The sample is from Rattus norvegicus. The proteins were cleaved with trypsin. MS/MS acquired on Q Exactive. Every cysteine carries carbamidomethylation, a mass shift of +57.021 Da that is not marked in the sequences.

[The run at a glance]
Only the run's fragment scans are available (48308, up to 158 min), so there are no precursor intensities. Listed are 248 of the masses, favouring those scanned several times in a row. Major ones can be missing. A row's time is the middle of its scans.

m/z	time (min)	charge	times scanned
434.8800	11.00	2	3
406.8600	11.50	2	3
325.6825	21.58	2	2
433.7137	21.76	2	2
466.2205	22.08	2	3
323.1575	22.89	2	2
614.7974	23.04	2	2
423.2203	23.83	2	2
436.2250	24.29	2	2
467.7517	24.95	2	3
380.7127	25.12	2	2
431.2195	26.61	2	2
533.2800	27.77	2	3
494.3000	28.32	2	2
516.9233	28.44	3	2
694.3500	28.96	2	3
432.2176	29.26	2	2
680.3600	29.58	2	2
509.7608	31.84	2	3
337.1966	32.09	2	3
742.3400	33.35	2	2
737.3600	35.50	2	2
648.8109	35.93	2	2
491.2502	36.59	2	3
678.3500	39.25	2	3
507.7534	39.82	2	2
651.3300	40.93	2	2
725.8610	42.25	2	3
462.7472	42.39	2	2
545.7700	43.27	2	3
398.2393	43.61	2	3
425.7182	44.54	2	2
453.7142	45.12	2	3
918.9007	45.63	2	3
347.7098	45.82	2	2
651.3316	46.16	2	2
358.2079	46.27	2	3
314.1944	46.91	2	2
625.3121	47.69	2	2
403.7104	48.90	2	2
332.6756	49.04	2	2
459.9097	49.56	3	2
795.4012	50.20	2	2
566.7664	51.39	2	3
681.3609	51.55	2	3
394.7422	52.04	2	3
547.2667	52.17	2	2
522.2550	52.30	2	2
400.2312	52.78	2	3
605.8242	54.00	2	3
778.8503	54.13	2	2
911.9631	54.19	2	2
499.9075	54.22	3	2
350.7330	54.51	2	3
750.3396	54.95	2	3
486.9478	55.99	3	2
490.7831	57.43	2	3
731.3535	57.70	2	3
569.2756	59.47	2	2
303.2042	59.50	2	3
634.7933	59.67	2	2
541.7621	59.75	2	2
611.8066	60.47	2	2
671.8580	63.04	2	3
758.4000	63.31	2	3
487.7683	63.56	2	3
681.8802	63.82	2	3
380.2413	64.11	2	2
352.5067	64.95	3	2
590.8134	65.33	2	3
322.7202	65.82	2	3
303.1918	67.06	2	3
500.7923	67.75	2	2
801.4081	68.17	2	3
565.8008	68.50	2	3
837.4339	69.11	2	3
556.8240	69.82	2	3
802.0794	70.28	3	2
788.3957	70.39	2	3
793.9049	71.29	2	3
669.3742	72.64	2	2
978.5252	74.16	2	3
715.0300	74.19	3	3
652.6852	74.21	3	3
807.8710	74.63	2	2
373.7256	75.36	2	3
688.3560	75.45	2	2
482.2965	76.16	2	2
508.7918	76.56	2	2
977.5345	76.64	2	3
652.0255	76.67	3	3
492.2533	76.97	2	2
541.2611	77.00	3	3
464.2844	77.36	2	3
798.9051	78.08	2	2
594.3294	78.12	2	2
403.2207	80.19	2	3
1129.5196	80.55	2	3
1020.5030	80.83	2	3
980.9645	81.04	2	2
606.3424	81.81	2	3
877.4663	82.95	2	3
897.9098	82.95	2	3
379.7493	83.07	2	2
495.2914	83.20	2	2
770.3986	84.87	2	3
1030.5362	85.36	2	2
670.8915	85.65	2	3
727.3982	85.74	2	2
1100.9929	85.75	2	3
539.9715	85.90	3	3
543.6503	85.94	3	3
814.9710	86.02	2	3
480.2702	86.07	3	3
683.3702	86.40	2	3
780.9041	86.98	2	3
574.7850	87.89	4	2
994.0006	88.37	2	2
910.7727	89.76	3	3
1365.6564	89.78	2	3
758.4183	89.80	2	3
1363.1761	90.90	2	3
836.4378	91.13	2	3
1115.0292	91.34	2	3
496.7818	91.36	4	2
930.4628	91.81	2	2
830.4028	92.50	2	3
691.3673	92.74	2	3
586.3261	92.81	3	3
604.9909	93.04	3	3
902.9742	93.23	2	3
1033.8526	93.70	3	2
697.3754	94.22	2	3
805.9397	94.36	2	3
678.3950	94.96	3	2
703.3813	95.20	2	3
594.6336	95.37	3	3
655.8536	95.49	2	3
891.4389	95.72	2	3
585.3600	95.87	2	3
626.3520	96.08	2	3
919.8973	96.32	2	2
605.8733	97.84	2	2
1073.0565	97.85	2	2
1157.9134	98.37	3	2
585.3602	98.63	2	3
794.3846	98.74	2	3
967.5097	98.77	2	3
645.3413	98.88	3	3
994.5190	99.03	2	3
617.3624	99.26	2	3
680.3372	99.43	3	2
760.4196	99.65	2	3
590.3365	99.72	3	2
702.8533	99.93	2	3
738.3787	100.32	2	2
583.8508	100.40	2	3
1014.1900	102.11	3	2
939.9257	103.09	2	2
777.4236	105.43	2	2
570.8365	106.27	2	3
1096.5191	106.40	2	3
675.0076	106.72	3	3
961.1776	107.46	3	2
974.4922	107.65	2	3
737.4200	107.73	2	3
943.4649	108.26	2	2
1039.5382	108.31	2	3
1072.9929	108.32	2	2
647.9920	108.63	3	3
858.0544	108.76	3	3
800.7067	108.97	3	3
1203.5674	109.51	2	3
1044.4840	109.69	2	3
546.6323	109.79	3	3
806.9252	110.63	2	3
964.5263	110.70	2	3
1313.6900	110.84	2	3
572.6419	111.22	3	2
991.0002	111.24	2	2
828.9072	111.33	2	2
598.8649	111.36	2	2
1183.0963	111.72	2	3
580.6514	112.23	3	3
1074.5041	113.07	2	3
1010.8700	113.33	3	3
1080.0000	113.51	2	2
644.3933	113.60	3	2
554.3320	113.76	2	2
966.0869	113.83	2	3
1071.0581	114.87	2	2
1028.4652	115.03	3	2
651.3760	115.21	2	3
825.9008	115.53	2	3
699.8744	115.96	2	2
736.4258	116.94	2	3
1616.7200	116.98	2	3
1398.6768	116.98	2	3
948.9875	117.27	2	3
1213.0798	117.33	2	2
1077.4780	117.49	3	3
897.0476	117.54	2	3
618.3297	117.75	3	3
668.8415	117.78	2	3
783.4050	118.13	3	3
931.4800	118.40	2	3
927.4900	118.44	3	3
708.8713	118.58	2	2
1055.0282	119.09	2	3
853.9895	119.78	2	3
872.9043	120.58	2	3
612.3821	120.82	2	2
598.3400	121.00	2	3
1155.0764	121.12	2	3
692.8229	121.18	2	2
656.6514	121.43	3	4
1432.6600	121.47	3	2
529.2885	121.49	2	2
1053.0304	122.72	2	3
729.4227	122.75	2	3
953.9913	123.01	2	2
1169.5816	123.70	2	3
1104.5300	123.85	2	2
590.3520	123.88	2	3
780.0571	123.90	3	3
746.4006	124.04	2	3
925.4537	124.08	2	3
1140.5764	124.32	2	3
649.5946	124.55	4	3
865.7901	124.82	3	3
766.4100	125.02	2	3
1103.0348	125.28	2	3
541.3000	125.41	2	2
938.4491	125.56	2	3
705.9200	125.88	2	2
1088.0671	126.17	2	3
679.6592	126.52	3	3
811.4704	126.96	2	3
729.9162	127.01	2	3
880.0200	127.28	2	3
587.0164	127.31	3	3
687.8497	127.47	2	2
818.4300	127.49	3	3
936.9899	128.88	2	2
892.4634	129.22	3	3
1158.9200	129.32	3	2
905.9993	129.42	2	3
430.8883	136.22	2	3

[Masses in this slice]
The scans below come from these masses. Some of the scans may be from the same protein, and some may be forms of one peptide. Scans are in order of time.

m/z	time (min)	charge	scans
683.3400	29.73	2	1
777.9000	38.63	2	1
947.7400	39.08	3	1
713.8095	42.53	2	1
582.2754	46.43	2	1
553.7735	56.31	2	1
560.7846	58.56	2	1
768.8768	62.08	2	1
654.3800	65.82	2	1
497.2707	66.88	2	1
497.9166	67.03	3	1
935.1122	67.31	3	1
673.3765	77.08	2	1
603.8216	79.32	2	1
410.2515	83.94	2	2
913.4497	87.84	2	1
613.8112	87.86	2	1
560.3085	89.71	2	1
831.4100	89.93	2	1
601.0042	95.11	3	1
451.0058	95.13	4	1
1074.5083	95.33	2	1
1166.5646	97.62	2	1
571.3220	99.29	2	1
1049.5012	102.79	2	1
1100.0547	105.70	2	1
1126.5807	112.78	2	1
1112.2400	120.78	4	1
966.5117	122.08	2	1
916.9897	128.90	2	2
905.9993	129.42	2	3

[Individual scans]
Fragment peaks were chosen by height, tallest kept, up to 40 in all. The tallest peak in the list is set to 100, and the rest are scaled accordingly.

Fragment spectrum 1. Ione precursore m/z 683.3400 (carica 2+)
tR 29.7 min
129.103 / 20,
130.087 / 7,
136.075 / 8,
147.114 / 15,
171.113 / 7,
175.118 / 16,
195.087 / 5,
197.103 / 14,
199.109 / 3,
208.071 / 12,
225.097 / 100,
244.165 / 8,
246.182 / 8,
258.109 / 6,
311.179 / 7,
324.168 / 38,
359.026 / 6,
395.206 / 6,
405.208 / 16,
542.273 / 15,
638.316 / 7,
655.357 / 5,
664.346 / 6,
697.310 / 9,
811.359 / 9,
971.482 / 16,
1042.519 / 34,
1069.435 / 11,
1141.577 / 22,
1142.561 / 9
Plausible peptides:
1. SHVAGQMLHGGGSK (high)
From: Carnitine O-acetyltransferase (Crat, Q704S8)
Fragment matches:
147.114  y1 +K
405.208  y5
542.273  y6 +H
655.357  y7 +L
971.482  y10 +GQM
1042.519  y11 +A
1141.577  y12 +V
225.097  b2 +SH
324.168  b3 +V
395.206  b4 +A
129.103  y1-H2O
130.087  y1-NH3
197.103  a2
171.113  int. VA
195.087  int. HG

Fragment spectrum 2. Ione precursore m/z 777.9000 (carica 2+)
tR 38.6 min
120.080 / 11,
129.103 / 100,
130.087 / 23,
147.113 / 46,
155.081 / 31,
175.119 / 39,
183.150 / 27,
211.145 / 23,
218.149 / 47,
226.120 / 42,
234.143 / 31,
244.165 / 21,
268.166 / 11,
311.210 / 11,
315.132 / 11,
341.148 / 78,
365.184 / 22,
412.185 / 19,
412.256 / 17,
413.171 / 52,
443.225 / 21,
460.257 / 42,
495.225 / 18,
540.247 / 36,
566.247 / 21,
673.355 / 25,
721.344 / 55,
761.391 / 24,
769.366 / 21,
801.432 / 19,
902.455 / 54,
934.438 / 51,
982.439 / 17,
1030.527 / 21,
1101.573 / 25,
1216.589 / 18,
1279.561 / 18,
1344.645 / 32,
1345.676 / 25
Plausible peptides:
1. IPGADAQTQNVNQAK (high)
From: Melanoma-associated antigen D1 (Maged1, Q9ES73)
Fragment matches:
147.113  y1 +K
218.149  y2 +A
460.257  y4 +NQ
673.355  y6 +NV
801.432  y7 +Q
902.455  y8 +T
1030.527  y9 +Q
1101.573  y10 +A
1216.589  y11 +D
1344.645  y13 +GA
721.344  y14(2+) +P
211.145  b2 +IP
268.166  b3 +G
129.103  y1-H2O
130.087  y1-NH3
443.225  y4-NH3
183.150  a2
155.081  int. PG
226.120  int. PGA
315.132  int. DAQ
341.148  int. PGAD
412.185  int. PGADA

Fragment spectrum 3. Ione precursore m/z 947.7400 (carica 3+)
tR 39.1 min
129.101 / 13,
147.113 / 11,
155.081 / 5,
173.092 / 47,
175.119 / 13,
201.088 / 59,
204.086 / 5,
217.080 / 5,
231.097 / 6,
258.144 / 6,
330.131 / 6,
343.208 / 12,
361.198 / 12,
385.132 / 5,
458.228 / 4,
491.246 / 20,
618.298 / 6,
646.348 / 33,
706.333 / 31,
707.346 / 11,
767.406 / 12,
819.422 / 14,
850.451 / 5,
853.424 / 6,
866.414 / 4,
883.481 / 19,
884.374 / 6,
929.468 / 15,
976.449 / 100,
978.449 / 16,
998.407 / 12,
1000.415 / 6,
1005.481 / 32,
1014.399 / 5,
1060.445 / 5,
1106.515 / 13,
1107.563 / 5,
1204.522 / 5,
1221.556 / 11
Plausible peptides:
1. AEESGETEAQKEDSEDTGELSQSQEK (fairly high)
From: Sh3bgr protein (Sh3bgr, B0K040)
Fragment matches:
147.113  y1 +K
491.246  y4 +SQE
706.333  y6 +SQ
819.422  y7 +L
1005.481  y9 +GE
1106.515  y10 +T
1221.556  y11 +D
201.088  b2 +AE
330.131  b3 +E
129.101  y1-H2O
258.144  y2-H2O
1204.522  y11-NH3
1014.399  b10-H2O
173.092  a2
217.080  int. ES
231.097  int. ET
458.228  int. ELSQ

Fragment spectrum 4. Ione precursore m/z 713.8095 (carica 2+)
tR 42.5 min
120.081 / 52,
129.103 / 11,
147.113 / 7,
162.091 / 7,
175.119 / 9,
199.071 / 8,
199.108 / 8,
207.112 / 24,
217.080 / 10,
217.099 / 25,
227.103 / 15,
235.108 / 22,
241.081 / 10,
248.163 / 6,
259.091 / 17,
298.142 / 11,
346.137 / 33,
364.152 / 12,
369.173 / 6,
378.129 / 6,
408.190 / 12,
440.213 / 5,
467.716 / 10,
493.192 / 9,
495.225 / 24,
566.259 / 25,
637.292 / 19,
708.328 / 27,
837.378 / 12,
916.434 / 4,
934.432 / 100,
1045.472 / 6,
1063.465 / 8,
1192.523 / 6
Plausible peptides:
1. FSEEPEAAASCTK (high)
From: Nucleolar protein 56 (Nop56, F7FCF9)
Fragment matches:
147.113  y1 +K
248.163  y2 +T
408.190  y3 +C
495.225  y4 +S
566.259  y5 +A
637.292  y6 +A
708.328  y7 +A
837.378  y8 +E
934.432  y9 +P
467.716  y9(2+)
1063.465  y10 +E
1192.523  y11 +E
235.108  b2 +FS
364.152  b3 +E
493.192  b4 +E
129.103  y1-H2O
916.434  y9-H2O
1045.472  y10-H2O
217.099  b2-H2O
346.137  b3-H2O
207.112  a2
199.071  int. SE-H2O
199.108  int. EP-CO
217.080  int. SE
227.103  int. EP
241.081  int. EE-H2O
259.091  int. EE
298.142  int. PEA
440.213  int. PEAAA
120.081  imm F

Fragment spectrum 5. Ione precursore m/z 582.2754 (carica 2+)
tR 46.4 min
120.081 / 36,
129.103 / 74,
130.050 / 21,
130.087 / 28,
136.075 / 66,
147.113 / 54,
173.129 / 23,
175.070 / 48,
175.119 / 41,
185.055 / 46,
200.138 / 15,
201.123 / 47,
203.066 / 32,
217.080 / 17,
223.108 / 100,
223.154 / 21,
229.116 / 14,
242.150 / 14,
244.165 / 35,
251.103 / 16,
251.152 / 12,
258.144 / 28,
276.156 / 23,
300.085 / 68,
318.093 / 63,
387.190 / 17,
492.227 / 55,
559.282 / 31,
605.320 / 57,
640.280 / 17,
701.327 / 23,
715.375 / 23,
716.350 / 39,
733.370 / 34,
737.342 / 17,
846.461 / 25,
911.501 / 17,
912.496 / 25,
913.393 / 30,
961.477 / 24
Plausible peptides:
1. DSDLQLSEEK (high)
From: Protein phosphatase 4, regulatory subunit 2 (Ppp4r2, D4A8H5)
Fragment matches:
147.113  y1 +K
276.156  y2 +E
492.227  y4 +SE
605.320  y5 +L
733.370  y6 +Q
846.461  y7 +L
961.477  y8 +D
203.066  b2 +DS
318.093  b3 +D
129.103  y1-H2O
130.087  y1-NH3
258.144  y2-H2O
387.190  y3-H2O
715.375  y6-H2O
716.350  y6-NH3
185.055  b2-H2O
300.085  b3-H2O
175.070  a2
173.129  int. LS-CO
201.123  int. LS
217.080  int. SE
229.116  int. DL
242.150  int. LQ

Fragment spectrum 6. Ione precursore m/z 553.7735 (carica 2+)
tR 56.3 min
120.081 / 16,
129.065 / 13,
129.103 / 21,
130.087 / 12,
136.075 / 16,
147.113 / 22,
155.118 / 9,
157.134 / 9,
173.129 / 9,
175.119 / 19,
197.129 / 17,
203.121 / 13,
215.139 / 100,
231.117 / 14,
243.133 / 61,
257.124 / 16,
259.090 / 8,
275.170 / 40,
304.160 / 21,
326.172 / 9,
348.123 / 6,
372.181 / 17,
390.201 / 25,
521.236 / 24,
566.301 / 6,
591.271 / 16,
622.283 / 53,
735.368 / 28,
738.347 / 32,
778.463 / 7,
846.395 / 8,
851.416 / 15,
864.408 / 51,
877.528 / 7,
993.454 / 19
Plausible peptides:
1. LEEITMDGAK (high)
From: Nucleolar protein 56 (Nop56, F7FCF9)
Fragment matches:
147.113  y1 +K
275.170  y3 +GA
390.201  y4 +D
521.236  y5 +M
622.283  y6 +T
735.368  y7 +I
864.408  y8 +E
993.454  y9 +E
243.133  b2 +LE
129.103  y1-H2O
130.087  y1-NH3
846.395  y8-H2O
215.139  a2
129.065  int. GA
259.090  int. EE
348.123  int. TMD

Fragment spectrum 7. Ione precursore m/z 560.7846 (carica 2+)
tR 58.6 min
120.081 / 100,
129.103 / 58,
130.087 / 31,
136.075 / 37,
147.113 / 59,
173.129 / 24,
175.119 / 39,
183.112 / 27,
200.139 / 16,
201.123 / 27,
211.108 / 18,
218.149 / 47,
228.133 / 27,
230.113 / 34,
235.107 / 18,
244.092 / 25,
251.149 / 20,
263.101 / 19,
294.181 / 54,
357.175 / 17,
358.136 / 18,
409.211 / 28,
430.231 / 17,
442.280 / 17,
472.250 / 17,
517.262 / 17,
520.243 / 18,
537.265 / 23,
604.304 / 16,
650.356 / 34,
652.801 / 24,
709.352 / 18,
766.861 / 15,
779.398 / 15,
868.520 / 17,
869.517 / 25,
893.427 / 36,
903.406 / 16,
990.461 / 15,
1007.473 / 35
Plausible peptides:
1. INNELQDFK (high)
From: Slit homolog 3 protein (Slit3, O88280)
Fragment matches:
147.113  y1 +K
294.181  y2 +F
409.211  y3 +D
537.265  y4 +Q
650.356  y5 +L
779.398  y6 +E
893.427  y7 +N
1007.473  y8 +N
228.133  b2 +IN
129.103  y1-H2O
130.087  y1-NH3
520.243  y4-NH3
990.461  y8-NH3
211.108  b2-NH3
200.139  a2
235.107  int. DF-CO
244.092  int. NE
263.101  int. DF
357.175  int. NEL
358.136  int. NNE
120.081  imm F

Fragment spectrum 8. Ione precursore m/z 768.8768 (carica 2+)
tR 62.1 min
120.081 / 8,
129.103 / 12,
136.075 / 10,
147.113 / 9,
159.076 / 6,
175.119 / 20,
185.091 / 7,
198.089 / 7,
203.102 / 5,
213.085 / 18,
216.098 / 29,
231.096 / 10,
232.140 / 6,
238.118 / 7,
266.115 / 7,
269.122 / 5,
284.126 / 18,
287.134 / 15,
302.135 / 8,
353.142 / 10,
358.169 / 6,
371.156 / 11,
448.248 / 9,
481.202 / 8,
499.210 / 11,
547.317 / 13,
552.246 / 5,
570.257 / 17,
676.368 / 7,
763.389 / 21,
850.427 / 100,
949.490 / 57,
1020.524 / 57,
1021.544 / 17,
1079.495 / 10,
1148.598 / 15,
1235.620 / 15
Plausible peptides:
1. ETASQAVSSEVSSVR (high)
From: Protein phosphatase 4, regulatory subunit 2 (Ppp4r2, D4A8H5)
Fragment matches:
175.119  y1 +R
448.248  y4 +SSV
547.317  y5 +V
676.368  y6 +E
763.389  y7 +S
850.427  y8 +S
949.490  y9 +V
1020.524  y10 +A
1148.598  y11 +Q
1235.620  y12 +S
231.096  b2 +ET
302.135  b3 +A
213.085  b2-H2O
284.126  b3-H2O
371.156  b4-H2O
499.210  b5-H2O
570.257  b6-H2O
203.102  a2
159.076  int. AS
198.089  int. SQ-H2O
216.098  int. SQ
269.122  int. ASQ-H2O
287.134  int. ASQ
358.169  int. ASQA

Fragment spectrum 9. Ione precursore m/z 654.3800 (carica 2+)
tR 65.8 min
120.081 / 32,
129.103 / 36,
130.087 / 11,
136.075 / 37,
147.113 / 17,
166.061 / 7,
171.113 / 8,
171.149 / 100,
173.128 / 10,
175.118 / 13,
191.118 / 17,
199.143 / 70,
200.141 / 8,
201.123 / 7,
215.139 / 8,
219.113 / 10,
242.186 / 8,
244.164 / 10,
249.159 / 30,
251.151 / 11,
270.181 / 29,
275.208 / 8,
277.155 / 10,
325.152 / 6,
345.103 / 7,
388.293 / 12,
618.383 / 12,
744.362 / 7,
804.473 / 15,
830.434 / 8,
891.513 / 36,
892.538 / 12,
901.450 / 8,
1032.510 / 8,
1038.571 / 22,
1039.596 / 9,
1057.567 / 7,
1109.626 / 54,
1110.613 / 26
Plausible peptides:
1. VVAFSSVTELKK (high)
From: ATP-dependent 6-phosphofructokinase, liver type (Pfkl, P30835)
Fragment matches:
147.113  y1 +K
275.208  y2 +K
388.293  y3 +L
618.383  y5 +TE
804.473  y7 +SV
891.513  y8 +S
1038.571  y9 +F
1109.626  y10 +A
199.143  b2 +VV
270.181  b3 +A
129.103  y1-H2O
130.087  y1-NH3
171.149  a2
242.186  a3
171.113  int. VA
173.128  int. VT-CO
191.118  int. AF-CO
201.123  int. VT
219.113  int. AF
120.081  imm F

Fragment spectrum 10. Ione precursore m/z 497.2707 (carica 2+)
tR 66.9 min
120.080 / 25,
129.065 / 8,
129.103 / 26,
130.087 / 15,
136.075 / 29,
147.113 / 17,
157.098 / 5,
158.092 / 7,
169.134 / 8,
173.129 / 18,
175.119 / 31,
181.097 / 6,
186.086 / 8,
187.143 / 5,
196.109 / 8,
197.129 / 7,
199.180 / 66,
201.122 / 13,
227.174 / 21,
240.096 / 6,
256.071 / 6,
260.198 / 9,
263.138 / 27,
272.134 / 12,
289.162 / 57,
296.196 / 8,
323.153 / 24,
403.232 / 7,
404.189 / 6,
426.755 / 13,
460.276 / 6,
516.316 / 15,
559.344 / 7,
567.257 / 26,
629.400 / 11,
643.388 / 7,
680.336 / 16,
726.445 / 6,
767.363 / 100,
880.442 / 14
Plausible peptides:
1. LLSLYDNR (high)
From: Slit homolog 3 protein (Slit3, O88280)
Fragment matches:
175.119  y1 +R
289.162  y2 +N
404.189  y3 +D
567.257  y4 +Y
680.336  y5 +L
767.363  y6 +S
880.442  y7 +L
227.174  b2 +LL
158.092  y1-NH3
272.134  y2-NH3
296.196  b3-H2O
199.180  a2
173.129  int. LS-CO
201.122  int. LS
136.075  imm Y

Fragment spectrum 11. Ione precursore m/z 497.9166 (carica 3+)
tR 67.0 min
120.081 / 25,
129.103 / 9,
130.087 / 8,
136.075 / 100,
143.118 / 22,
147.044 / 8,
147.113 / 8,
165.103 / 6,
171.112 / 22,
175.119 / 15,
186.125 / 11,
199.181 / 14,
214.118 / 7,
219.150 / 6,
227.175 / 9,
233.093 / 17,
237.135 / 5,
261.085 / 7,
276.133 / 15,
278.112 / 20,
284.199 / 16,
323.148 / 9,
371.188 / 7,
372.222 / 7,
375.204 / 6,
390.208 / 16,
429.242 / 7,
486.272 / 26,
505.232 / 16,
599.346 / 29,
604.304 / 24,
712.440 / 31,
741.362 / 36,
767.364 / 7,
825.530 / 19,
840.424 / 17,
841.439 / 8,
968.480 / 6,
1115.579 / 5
Plausible peptides:
1. YNVFQVHVDSQR (high)
From: SEC24 homolog D, COPII coat complex component (ENSRNOG00000070921, A0A8I6AII2)
Fragment matches:
175.119  y1 +R
390.208  y3 +SQ
505.232  y4 +D
604.304  y5 +V
741.362  y6 +H
371.188  y6(2+)
840.424  y7 +V
968.480  y8 +Q
1115.579  y9 +F
278.112  b2 +YN
261.085  b2-NH3
186.125  int. NV-CO
214.118  int. NV
237.135  int. VH
276.133  int. FQ
375.204  int. VFQ
120.081  imm F
136.075  imm Y

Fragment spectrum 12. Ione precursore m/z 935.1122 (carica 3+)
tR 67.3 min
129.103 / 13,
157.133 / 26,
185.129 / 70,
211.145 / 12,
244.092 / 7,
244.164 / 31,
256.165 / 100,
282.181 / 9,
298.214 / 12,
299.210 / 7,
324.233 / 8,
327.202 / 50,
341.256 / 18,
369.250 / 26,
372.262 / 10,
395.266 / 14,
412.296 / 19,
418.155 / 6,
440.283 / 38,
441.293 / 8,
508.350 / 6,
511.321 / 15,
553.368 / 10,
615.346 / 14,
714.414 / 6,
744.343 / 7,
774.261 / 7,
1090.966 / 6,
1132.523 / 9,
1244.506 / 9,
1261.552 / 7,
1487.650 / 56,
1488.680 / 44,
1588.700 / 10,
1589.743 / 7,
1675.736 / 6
Plausible peptides:
1. LAALALASSENSSTPEECEEVNEKPK (high)
From: Nucleolar protein 56 (Nop56, F7FCF9)
Fragment matches:
244.164  y2 +PK
372.262  y3 +K
615.346  y5 +NE
714.414  y6 +V
1132.523  y9 +CEE
1261.552  y10 +E
1487.650  y12 +PE
744.343  y12(2+)
1588.700  y13 +T
1675.736  y14 +S
185.129  b2 +LA
256.165  b3 +A
369.250  b4 +L
440.283  b5 +A
553.368  b6 +L
129.103  y1-H2O
157.133  a2
244.092  int. EN
327.202  int. AALA
418.155  int. SSEN
774.261  int. PEECEE

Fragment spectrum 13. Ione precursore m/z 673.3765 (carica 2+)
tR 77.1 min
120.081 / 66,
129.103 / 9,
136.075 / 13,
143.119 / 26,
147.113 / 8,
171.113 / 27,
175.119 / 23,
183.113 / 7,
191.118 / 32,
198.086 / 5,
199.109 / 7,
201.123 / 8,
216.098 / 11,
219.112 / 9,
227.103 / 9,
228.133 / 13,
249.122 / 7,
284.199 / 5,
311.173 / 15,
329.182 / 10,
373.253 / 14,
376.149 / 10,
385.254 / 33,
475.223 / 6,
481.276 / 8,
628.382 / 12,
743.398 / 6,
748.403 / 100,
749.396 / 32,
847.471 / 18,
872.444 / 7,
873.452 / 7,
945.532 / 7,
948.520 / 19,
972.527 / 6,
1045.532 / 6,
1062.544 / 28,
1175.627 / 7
Plausible peptides:
1. AVINTVPYDVVR (high)
From: Trimethyllysine dioxygenase, mitochondrial (Tmlhe, Q91ZW6)
Fragment matches:
175.119  y1 +R
373.253  y3 +VV
748.403  y6 +PYD
847.471  y7 +V
948.520  y8 +T
1062.544  y9 +N
1175.627  y10 +I
171.113  b2 +AV
284.199  b3 +I
1045.532  y9-NH3
481.276  b5-H2O
143.119  a2
183.113  int. TV-H2O
198.086  int. NT-H2O
201.123  int. TV
216.098  int. NT
228.133  int. IN
311.173  int. INT-H2O
329.182  int. INT
376.149  int. PYD
136.075  imm Y

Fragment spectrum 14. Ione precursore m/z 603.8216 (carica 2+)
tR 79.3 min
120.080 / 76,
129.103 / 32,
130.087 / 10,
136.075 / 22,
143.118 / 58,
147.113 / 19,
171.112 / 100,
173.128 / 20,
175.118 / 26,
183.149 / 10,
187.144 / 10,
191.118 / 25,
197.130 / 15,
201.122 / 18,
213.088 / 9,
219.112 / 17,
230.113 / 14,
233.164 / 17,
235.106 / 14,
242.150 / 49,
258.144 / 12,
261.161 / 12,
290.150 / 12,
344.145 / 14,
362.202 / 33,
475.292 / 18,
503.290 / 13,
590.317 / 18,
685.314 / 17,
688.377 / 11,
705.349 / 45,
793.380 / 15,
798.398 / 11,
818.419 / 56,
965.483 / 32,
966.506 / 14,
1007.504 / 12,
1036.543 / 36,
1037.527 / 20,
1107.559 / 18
Plausible peptides:
1. VAAFLDDLSQK (high)
From: Neurolysin, mitochondrial (Nln, P42676)
Fragment matches:
147.113  y1 +K
362.202  y3 +SQ
475.292  y4 +L
590.317  y5 +D
705.349  y6 +D
818.419  y7 +L
965.483  y8 +F
1036.543  y9 +A
1107.559  y10 +A
171.112  b2 +VA
242.150  b3 +A
129.103  y1-H2O
130.087  y1-NH3
258.144  y2-NH3
143.118  a2
173.128  int. LS-CO
191.118  int. AF-CO
201.122  int. LS
219.112  int. AF
233.164  int. FL-CO
261.161  int. FL
290.150  int. AAF
344.145  int. LDD
120.080  imm F

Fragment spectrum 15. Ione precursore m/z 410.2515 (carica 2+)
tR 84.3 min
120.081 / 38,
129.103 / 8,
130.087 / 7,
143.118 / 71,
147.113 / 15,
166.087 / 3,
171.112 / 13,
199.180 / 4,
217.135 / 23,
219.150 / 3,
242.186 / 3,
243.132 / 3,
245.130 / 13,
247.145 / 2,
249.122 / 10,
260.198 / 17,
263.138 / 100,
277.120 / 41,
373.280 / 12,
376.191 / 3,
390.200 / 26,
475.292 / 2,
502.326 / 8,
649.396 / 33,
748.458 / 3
Plausible peptides:
1. AVFELLK (high)
From: Podocalyxin (Podxl, Q9WTQ2)
Fragment matches:
147.113  y1 +K
260.198  y2 +L
373.280  y3 +L
502.326  y4 +E
649.396  y5 +F
748.458  y6 +V
171.112  b2 +AV
129.103  y1-H2O
130.087  y1-NH3
242.186  y2-H2O
143.118  a2
219.150  int. VF-CO
243.132  int. EL
247.145  int. VF
249.122  int. FE-CO
277.120  int. FE
390.200  int. FEL
120.081  imm F

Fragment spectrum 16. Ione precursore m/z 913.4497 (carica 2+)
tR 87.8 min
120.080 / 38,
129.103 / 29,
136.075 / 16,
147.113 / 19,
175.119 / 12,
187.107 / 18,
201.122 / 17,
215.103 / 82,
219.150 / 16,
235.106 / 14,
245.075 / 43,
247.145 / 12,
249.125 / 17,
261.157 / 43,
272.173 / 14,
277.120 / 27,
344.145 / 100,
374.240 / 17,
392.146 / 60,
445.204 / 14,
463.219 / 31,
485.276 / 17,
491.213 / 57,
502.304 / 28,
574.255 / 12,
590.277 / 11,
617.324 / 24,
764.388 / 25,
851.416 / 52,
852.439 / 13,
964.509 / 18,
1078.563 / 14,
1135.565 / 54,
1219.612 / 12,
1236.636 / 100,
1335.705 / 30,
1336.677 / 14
Plausible peptides:
1. VDEFVTGNLSFDQINK (high)
From: Alcohol dehydrogenase class-3 (Adh5, P12711)
Fragment matches:
147.113  y1 +K
261.157  y2 +N
374.240  y3 +I
502.304  y4 +Q
617.324  y5 +D
764.388  y6 +F
851.416  y7 +S
964.509  y8 +L
1078.563  y9 +N
1135.565  y10 +G
1236.636  y11 +T
1335.705  y12 +V
215.103  b2 +VD
344.145  b3 +E
491.213  b4 +F
590.277  b5 +V
129.103  y1-H2O
485.276  y4-NH3
1219.612  y11-NH3
187.107  a2
463.219  a4
201.122  int. VT
219.150  int. FV-CO
235.106  int. SF
245.075  int. DE
247.145  int. FV
249.125  int. EF-CO
277.120  int. EF
392.146  int. DEF
120.080  imm F

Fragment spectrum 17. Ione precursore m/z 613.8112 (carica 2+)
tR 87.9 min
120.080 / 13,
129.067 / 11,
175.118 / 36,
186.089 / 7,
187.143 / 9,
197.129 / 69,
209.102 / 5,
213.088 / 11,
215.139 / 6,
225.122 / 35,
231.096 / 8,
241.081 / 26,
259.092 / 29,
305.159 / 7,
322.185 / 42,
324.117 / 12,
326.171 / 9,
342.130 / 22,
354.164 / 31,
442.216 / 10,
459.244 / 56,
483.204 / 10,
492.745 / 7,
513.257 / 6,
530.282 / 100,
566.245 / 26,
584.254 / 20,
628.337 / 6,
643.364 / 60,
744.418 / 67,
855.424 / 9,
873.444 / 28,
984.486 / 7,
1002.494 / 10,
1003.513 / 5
Plausible peptides:
1. [Gln->pyro-Glu]-QIEETLAHFR (high)
From: Hexokinase-1 (Hk1, P05708)
Fragment matches:
175.118  y1 +R
322.185  y2 +F
459.244  y3 +H
530.282  y4 +A
643.364  y5 +L
744.418  y6 +T
873.444  y7 +E
1002.494  y8 +E
225.122  b2 +[Gln->pyro-Glu]-QI
354.164  b3 +E
483.204  b4 +E
584.254  b5 +T
305.159  y2-NH3
442.216  y3-NH3
513.257  y4-NH3
984.486  y8-H2O
492.745  y8-H2O(2+)
566.245  b5-H2O
197.129  a2
326.171  a3
187.143  int. TL-CO
209.102  int. AH
213.088  int. ET-H2O
215.139  int. TL
231.096  int. ET
241.081  int. EE-H2O
259.092  int. EE
120.080  imm F

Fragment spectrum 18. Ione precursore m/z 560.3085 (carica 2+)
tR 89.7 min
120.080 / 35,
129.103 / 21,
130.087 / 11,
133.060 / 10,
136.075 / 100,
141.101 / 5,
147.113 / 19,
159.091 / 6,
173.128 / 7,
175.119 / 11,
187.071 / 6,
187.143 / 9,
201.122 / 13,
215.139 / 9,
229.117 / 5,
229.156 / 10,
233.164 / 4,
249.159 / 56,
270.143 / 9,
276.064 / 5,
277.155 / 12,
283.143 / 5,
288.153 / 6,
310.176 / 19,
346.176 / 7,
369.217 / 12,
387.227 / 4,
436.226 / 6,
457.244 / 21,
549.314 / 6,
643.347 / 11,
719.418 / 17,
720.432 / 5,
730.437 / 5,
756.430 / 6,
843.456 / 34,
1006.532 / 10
Plausible peptides:
1. LYSLSVFYK (high)
From: Synaptobrevin homolog YKT6 (Ykt6, Q5EGY4)
Fragment matches:
147.113  y1 +K
310.176  y2 +Y
457.244  y3 +F
643.347  y5 +SV
756.430  y6 +L
843.456  y7 +S
1006.532  y8 +Y
277.155  b2 +LY
129.103  y1-H2O
130.087  y1-NH3
270.143  y4-NH3(2+)
346.176  b3-H2O
249.159  a2
173.128  int. SL-CO
201.122  int. SL
387.227  int. SLSV
120.080  imm F
136.075  imm Y

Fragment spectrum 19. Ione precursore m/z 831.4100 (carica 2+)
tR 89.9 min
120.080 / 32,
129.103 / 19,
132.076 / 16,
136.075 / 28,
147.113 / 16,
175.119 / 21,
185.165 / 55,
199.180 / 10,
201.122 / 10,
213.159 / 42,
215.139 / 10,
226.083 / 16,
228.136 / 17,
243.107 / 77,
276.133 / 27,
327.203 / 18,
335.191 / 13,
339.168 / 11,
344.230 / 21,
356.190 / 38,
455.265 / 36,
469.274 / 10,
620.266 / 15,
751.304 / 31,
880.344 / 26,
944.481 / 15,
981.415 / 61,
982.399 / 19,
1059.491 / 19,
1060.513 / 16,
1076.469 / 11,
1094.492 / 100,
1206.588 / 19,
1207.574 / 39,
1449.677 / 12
Plausible peptides:
1. VINQILTEMD[Dehydrated]GMSTK (fairly high)
From: Transitional endoplasmic reticulum ATPase (Vcp, P46462)
Fragment matches:
147.113  y1 +K
335.191  y3 +ST
620.266  y6 +D[Dehydrated]GM
751.304  y7 +M
880.344  y8 +E
981.415  y9 +T
1094.492  y10 +L
1207.574  y11 +I
1449.677  y13 +NQ
213.159  b2 +VI
327.203  b3 +N
455.265  b4 +Q
129.103  y1-H2O
1076.469  y10-H2O
185.165  a2
215.139  int. LT
228.136  int. IN
243.107  int. NQ
469.274  int. INQI

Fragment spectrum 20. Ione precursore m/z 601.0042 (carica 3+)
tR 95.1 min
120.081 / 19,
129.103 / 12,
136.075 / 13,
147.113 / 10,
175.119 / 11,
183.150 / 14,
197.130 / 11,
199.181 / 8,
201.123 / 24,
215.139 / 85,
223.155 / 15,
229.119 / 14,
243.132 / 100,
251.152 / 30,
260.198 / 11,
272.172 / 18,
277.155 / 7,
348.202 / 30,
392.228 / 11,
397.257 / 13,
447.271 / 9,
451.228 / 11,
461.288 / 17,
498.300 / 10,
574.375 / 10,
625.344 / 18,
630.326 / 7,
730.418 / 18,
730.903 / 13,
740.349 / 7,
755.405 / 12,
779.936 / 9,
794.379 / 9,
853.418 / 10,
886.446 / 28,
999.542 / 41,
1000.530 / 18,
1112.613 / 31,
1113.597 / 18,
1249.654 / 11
Plausible peptides:
1. IEVPLHLLMEQTHLK (high)
From: Heat shock protein 105 kDa (Hsph1, Q66HA8)
Fragment matches:
147.113  y1 +K
260.198  y2 +L
397.257  y3 +H
498.300  y4 +T
755.405  y6 +EQ
886.446  y7 +M
999.542  y8 +L
1112.613  y9 +L
1249.654  y10 +H
625.344  y10(2+)
730.418  y12(2+) +PL
779.936  y13(2+) +V
243.132  b2 +IE
129.103  y1-H2O
215.139  a2
197.130  int. VP
201.123  int. EV-CO
223.155  int. LH-CO
229.119  int. EV
251.152  int. LH
348.202  int. PLH
447.271  int. VPLH
461.288  int. PLHL
574.375  int. PLHLL

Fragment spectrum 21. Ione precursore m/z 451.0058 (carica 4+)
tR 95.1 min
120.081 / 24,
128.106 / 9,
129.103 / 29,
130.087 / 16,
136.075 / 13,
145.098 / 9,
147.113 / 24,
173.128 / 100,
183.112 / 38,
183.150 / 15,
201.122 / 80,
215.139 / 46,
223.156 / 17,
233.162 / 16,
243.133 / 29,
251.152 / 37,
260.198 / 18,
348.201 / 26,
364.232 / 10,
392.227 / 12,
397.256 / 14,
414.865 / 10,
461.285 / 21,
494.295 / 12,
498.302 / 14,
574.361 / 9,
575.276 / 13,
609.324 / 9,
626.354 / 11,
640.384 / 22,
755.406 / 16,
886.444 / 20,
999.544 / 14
Same neutral mass as scan 20, in a different charge state and at about the same time. Recurring here: scan 20's b2, y1, y2, y3, y4, y6, y7 and y8.
Plausible peptides:
1. IEVPLHLLMEQTHLK (high)
From: Heat shock protein 105 kDa (Hsph1, Q66HA8)
Fragment matches:
147.113  y1 +K
260.198  y2 +L
397.256  y3 +H
498.302  y4 +T
626.354  y5 +Q
755.406  y6 +E
886.444  y7 +M
999.544  y8 +L
243.133  b2 +IE
129.103  y1-H2O
130.087  y1-NH3
609.324  y5-NH3
215.139  a2
348.201  int. PLH
364.232  int. LHL
461.285  int. PLHL

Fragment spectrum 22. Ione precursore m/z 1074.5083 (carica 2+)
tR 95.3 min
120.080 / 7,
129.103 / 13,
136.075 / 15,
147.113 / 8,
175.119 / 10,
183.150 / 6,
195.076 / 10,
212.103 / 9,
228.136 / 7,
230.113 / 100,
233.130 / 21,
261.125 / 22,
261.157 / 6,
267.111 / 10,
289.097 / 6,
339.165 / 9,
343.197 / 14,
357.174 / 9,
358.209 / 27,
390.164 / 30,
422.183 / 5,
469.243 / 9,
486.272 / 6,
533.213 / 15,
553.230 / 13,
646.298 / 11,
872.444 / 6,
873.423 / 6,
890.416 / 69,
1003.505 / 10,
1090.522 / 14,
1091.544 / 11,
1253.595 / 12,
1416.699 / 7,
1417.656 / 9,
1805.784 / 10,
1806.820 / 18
Plausible peptides:
1. TQLPYEYYSLPFCQPNK (high)
From: Transmembrane 9 superfamily member 4 (Tm9sf4, Q4KLL4)
Fragment matches:
147.113  y1 +K
261.157  y2 +N
358.209  y3 +P
486.272  y4 +Q
646.298  y5 +C
890.416  y7 +PF
1003.505  y8 +L
1090.522  y9 +S
1253.595  y10 +Y
230.113  b2 +TQ
343.197  b3 +L
129.103  y1-H2O
469.243  y4-NH3
212.103  b2-H2O
233.130  int. PY-CO
261.125  int. PY
289.097  int. CQ
390.164  int. PYE
553.230  int. PYEY
120.080  imm F
136.075  imm Y

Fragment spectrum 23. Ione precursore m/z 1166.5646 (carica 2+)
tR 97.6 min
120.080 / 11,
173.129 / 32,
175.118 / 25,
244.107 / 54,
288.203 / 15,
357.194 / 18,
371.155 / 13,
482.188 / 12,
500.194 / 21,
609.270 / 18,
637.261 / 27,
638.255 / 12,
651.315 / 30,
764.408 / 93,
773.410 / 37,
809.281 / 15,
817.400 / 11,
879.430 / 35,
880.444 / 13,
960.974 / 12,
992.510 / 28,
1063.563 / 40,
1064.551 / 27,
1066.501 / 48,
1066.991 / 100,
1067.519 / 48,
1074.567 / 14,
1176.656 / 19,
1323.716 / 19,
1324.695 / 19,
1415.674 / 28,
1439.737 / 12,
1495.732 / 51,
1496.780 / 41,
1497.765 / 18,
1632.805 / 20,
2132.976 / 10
Plausible peptides:
1. SIPDGTEHGDFLALDLGGTNFR (high)
From: Hexokinase-1 (Hk1, P05708)
Fragment matches:
175.118  y1 +R
651.315  y6
764.408  y7 +L
879.430  y8 +D
992.510  y9 +L
1063.563  y10 +A
1176.656  y11 +L
1323.716  y12 +F
1495.732  y14 +GD
1632.805  y15 +H
1066.501  y20(2+)
173.129  a2
371.155  int. PDGT
500.194  int. PDGTE
120.080  imm F

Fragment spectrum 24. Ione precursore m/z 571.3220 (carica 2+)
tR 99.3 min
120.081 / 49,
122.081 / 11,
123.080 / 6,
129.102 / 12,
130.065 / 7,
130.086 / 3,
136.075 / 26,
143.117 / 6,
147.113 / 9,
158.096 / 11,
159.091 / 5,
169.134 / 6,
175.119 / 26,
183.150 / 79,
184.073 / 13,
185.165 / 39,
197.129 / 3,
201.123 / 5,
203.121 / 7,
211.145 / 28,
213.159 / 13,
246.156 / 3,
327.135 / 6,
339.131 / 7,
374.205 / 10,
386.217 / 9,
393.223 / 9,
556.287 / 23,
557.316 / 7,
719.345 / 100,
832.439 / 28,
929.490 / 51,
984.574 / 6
Plausible peptides:
1. VLPIYYFAR (high)
From: Ubiquitin carboxyl-terminal hydrolase 19 (Usp19, Q6J1Y9)
Fragment matches:
175.119  y1 +R
246.156  y2 +A
393.223  y3 +F
556.287  y4 +Y
719.345  y5 +Y
832.439  y6 +I
929.490  y7 +P
213.159  b2 +VL
185.165  a2
183.150  int. LP-CO
211.145  int. LP
327.135  int. YY
374.205  int. PIY
120.081  imm F
136.075  imm Y

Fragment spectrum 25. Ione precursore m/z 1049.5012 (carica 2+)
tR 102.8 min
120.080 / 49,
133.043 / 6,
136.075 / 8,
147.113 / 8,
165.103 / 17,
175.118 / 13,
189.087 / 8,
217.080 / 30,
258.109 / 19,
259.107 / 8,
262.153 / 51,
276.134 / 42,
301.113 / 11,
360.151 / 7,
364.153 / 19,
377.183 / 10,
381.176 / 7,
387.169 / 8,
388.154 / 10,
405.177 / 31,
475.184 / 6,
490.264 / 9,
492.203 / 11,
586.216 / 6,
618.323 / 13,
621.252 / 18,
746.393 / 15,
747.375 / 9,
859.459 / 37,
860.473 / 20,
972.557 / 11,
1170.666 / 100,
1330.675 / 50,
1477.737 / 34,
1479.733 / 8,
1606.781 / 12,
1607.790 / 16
Plausible peptides:
1. SEFQEFCPTILQQLDSR (high)
From: Metal cation symporter ZIP14 (Slc39a14, A0A8I6ABU1)
Fragment matches:
175.118  y1 +R
262.153  y2 +S
377.183  y3 +D
490.264  y4 +L
618.323  y5 +Q
746.393  y6 +Q
859.459  y7 +L
972.557  y8 +I
1170.666  y10 +PT
1330.675  y11 +C
1477.737  y12 +F
1606.781  y13 +E
217.080  b2 +SE
364.153  b3 +F
492.203  b4 +Q
621.252  b5 +E
360.151  y3-NH3
475.184  b4-NH3
189.087  a2
258.109  int. QE
276.134  int. FQ
387.169  int. EFQ-H2O
405.177  int. EFQ
120.080  imm F
133.043  imm C(cam)
1607.790  y13+i

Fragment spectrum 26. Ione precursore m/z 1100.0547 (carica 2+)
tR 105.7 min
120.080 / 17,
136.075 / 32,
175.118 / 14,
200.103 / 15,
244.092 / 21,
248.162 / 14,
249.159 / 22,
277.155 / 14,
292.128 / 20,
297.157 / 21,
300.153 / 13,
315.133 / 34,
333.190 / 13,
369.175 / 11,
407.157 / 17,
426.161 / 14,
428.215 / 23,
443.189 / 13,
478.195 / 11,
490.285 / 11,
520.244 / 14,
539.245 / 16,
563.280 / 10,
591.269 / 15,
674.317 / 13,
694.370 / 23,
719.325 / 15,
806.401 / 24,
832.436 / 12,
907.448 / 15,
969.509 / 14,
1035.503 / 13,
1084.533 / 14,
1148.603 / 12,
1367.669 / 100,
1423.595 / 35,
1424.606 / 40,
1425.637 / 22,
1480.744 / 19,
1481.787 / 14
Plausible peptides:
1. LYQDAQLPSVDFQGFLETK (high)
From: Trimethyllysine dioxygenase, mitochondrial (Tmlhe, Q91ZW6)
Fragment matches:
248.162  y2 +TK
490.285  y4 +LE
694.370  y6 +GF
969.509  y8 +FQ
1084.533  y9 +D
1367.669  y12 +PSV
1480.744  y13 +L
277.155  b2 +LY
520.244  b4 +QD
591.269  b5 +A
719.325  b6 +Q
832.436  b7 +L
249.159  a2
563.280  a5
200.103  int. AQ
244.092  int. QD
292.128  int. YQ
407.157  int. YQD
428.215  int. DAQL
443.189  int. QDAQ
478.195  int. YQDA
674.317  int. PSVDFQ
120.080  imm F
136.075  imm Y

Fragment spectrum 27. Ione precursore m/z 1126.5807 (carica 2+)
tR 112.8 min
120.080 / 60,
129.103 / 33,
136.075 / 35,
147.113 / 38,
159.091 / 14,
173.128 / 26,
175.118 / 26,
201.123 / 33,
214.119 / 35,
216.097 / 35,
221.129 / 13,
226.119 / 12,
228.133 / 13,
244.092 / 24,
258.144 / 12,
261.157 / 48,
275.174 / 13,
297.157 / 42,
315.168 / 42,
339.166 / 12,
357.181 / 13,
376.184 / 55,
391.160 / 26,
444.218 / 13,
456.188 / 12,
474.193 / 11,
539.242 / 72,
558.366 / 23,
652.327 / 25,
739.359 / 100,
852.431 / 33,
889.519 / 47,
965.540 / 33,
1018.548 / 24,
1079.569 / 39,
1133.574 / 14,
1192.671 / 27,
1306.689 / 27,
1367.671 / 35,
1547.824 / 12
Plausible peptides:
1. VNTFQDLQNLNLLSLYDNK (high)
From: Slit homolog 3 protein (Slit3, O88280)
Fragment matches:
147.113  y1 +K
261.157  y2 +N
376.184  y3 +D
539.242  y4 +Y
652.327  y5 +L
739.359  y6 +S
852.431  y7 +L
965.540  y8 +L
1079.569  y9 +N
1192.671  y10 +L
1306.689  y11 +N
1547.824  y13 +LQ
214.119  b2 +VN
315.168  b3 +T
129.103  y1-H2O
297.157  b3-H2O
444.218  b4-H2O
173.128  int. LS-CO
201.123  int. LS
216.097  int. NT
228.133  int. NL
244.092  int. QD
391.160  int. FQD
120.080  imm F
136.075  imm Y

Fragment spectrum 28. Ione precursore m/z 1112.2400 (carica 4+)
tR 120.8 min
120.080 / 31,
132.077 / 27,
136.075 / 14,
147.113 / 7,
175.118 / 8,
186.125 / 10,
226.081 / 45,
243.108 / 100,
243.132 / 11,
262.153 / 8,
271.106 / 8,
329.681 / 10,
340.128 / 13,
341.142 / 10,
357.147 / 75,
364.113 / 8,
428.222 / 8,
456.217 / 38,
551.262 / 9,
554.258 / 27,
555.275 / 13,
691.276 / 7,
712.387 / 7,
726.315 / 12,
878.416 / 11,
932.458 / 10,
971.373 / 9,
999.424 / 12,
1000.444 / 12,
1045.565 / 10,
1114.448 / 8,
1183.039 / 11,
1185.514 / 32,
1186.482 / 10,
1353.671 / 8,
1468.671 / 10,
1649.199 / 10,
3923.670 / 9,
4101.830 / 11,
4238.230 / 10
Plausible peptides:
1. NQNVSM[Oxidation]ESEIYDTPENIVHGSGTQLFDHVADCLGDFMEK via the M+3 peak (very low)
2. NQNVSM[Oxidation]ESEIYDTPEN[Deamidated]IVHGSGTQLFDHVADCLGDFMEK via the M+2 peak (very low)
3. NQNVSMESEIYDTP[Oxidation]ENIVHGSGTQLFDHVADCLGDFMEK via the M+3 peak (very low)
From: Hexokinase-1 (Hk1, P05708), if the peptide is right
Fragment matches (best match):
147.113  y1 +K
554.258  y4 +FME
726.315  y6 +GD
999.424  y8 +CL
1114.448  y9 +D
1185.514  y10 +A
243.108  b2 +NQ
357.147  b3 +N
456.217  b4 +V
226.081  b2-NH3
340.128  b3-NH3
428.222  a4
243.132  int. EI
341.142  int. PEN
364.113  int. SM[Oxidation]E
120.080  imm F
136.075  imm Y

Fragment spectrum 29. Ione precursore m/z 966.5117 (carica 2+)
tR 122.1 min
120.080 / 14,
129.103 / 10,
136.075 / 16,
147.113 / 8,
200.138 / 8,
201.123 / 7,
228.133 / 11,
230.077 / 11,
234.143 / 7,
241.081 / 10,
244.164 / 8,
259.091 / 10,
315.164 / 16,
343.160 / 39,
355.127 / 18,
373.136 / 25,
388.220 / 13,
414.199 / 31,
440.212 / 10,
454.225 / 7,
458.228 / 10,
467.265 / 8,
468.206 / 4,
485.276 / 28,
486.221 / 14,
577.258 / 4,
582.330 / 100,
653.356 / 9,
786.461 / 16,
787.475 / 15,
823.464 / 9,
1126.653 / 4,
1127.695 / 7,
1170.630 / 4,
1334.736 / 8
Plausible peptides:
1. EENIIYSFLGLAPPPGSK (high)
From: Sh3bgr protein (Sh3bgr, B0K040)
Fragment matches:
147.113  y1 +K
234.143  y2 +S
388.220  y4 +PG
485.276  y5 +P
582.330  y6 +P
653.356  y7 +A
823.464  y9 +GL
1170.630  y12 +SFL
259.091  b2 +EE
373.136  b3 +N
486.221  b4 +I
129.103  y1-H2O
467.265  y5-H2O
241.081  b2-H2O
355.127  b3-H2O
468.206  b4-H2O
458.228  a4
200.138  int. NI-CO
228.133  int. NI
120.080  imm F
136.075  imm Y

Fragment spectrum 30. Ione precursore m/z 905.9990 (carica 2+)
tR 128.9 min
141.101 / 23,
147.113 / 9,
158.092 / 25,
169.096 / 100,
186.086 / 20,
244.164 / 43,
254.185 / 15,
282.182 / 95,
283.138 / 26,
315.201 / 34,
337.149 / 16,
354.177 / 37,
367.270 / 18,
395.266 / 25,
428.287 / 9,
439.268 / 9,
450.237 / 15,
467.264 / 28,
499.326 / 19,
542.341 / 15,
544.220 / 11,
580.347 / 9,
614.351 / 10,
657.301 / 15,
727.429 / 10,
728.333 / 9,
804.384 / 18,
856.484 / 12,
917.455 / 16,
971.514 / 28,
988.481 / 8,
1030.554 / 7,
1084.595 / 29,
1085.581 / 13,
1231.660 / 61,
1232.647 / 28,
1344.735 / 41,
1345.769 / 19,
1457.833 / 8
Plausible peptides:
1. NAPAIIFIDELDAIAPK (high)
From: Transitional endoplasmic reticulum ATPase (Vcp, P46462)
Fragment matches:
147.113  y1 +K
244.164  y2 +P
315.201  y3 +A
428.287  y4 +I
499.326  y5 +A
614.351  y6 +D
727.429  y7 +L
856.484  y8 +E
971.514  y9 +D
1084.595  y10 +I
1231.660  y11 +F
1344.735  y12 +I
1457.833  y13 +I
186.086  b2 +NA
283.138  b3 +P
354.177  b4 +A
467.264  b5 +I
580.347  b6 +I
337.149  b4-NH3
450.237  b5-NH3
158.092  a2
439.268  a5
141.101  int. AP-CO
169.096  int. AP
282.182  int. PAI
395.266  int. PAII

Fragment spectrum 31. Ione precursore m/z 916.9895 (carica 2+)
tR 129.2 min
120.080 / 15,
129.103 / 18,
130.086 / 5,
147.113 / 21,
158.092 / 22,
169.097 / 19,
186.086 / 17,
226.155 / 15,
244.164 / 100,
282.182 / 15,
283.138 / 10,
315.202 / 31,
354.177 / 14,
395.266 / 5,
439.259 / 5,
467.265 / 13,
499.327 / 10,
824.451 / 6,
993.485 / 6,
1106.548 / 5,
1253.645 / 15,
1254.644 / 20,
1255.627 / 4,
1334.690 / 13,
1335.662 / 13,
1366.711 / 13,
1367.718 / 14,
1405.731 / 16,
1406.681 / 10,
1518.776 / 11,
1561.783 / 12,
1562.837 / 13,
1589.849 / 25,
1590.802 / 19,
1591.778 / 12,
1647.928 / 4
Against scan 30, the neutral mass is about 21.98 Da heavier. Shared peaks include scan 30's b2, b3, b4, b5, y1, y2, y3 and y5. Shifted by that mass: scan 30's y9 to 993.485, y11 to 1253.645, y12 to 1366.711.
Plausible peptides:
1. NAPAIIFIDELDAIAPK, carrying a sodium ion in place of a proton (+21.982 Da) at an undetermined site (fairly high)
From: Transitional endoplasmic reticulum ATPase (Vcp, P46462)
Fragment matches:
147.113  y1 +K
244.164  y2 +P
315.202  y3 +A
499.327  y5 +AI
993.485  y9
1253.645  y11 +FI
1366.711  y12 +I
1647.928  y15 +PAI
824.451  y15(2+)
186.086  b2 +NA
283.138  b3 +P
354.177  b4 +A
467.265  b5 +I
1106.548  b10
1518.776  b14
1589.849  b15 +A
129.103  y1-H2O
130.086  y1-NH3
226.155  y2-H2O
158.092  a2
169.097  int. AP
282.182  int. PAI
395.266  int. PAII
120.080  imm F
1254.644  y11+i
1367.718  y12+i

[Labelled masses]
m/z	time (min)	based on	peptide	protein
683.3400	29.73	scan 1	SHVAGQMLHGGGSK	Crat
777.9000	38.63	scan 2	IPGADAQTQNVNQAK	Maged1
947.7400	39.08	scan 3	AEESGETEAQKEDSEDTGELSQSQEK	Sh3bgr
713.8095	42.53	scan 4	FSEEPEAAASCTK	Nop56
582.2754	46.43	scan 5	DSDLQLSEEK	Ppp4r2
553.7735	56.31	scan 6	LEEITMDGAK	Nop56
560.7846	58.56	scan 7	INNELQDFK	Slit3
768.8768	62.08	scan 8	ETASQAVSSEVSSVR	Ppp4r2
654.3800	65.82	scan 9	VVAFSSVTELKK	Pfkl
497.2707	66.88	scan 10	LLSLYDNR	Slit3
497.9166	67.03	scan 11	YNVFQVHVDSQR	SEC24 homolog D, COPII coat complex component (A0A8I6AII2)
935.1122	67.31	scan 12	LAALALASSENSSTPEECEEVNEKPK	Nop56
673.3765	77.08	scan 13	AVINTVPYDVVR	Tmlhe
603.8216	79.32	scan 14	VAAFLDDLSQK	Nln
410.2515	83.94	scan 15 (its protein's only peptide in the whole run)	AVFELLK	Podxl (rests on one peptide)
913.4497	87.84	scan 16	VDEFVTGNLSFDQINK	Adh5
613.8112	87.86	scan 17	[Gln->pyro-Glu]-QIEETLAHFR	Hk1
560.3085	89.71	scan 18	LYSLSVFYK	Ykt6
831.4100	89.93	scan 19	VINQILTEMD[Dehydrated]GMSTK	Vcp
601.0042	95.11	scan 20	IEVPLHLLMEQTHLK	Hsph1
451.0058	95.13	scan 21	IEVPLHLLMEQTHLK	Hsph1
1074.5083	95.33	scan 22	TQLPYEYYSLPFCQPNK	Tm9sf4
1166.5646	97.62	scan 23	SIPDGTEHGDFLALDLGGTNFR	Hk1
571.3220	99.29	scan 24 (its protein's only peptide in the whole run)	VLPIYYFAR	Usp19 (rests on one peptide)
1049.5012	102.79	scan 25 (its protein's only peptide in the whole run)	SEFQEFCPTILQQLDSR	Slc39a14 (rests on one peptide)
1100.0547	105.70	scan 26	LYQDAQLPSVDFQGFLETK	Tmlhe
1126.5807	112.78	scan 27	VNTFQDLQNLNLLSLYDNK	Slit3
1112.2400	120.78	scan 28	NQNVSM[Oxidation]ESEIYDTPENIVHGSGTQLFDHVADCLGDFMEK via the M+3 peak (only a guess)	Hk1, if the peptide is right
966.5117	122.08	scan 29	EENIIYSFLGLAPPPGSK	Sh3bgr
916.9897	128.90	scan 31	NAPAIIFIDELDAIAPK, carrying a sodium ion in place of a proton (+21.982 Da) at an undetermined site	Vcp
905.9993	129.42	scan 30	NAPAIIFIDELDAIAPK	Vcp

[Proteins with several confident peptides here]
- Scans 3 and 29: 2 peptides of Sh3bgr protein (Sh3bgr, B0K040). These scans cover residues 123-140 and 169-194 of its 240 residues.
- Scans 4, 6 and 12: 3 peptides of Nucleolar protein 56 (Nop56, F7FCF9). These scans cover residues 231-240, 454-479 and 560-572 of its 588 residues.
- Scans 5 and 8: 2 peptides of Protein phosphatase 4, regulatory subunit 2 (Ppp4r2, D4A8H5). These scans cover residues 201-210 and 258-272 of its 413 residues.
- Scans 7, 10 and 27: 3 peptides of Slit homolog 3 protein (Slit3, O88280). These scans cover residues 396-414, 633-640 and 1311-1319 of its 1523 residues.
- Scans 13 and 26: 2 peptides of Trimethyllysine dioxygenase, mitochondrial (Tmlhe, Q91ZW6). These scans cover residues 156-174 and 339-350 of its 421 residues.
- Scans 17 and 23: 2 peptides of Hexokinase-1 (Hk1, P05708). These scans cover residues 469-478 and 518-539 of its 918 residues. Scan 28 may belong here too.
- Scans 19, 30 and 31: 2 peptides of Transitional endoplasmic reticulum ATPase (Vcp, P46462). These scans cover residues 296-312 and 600-614 of its 806 residues.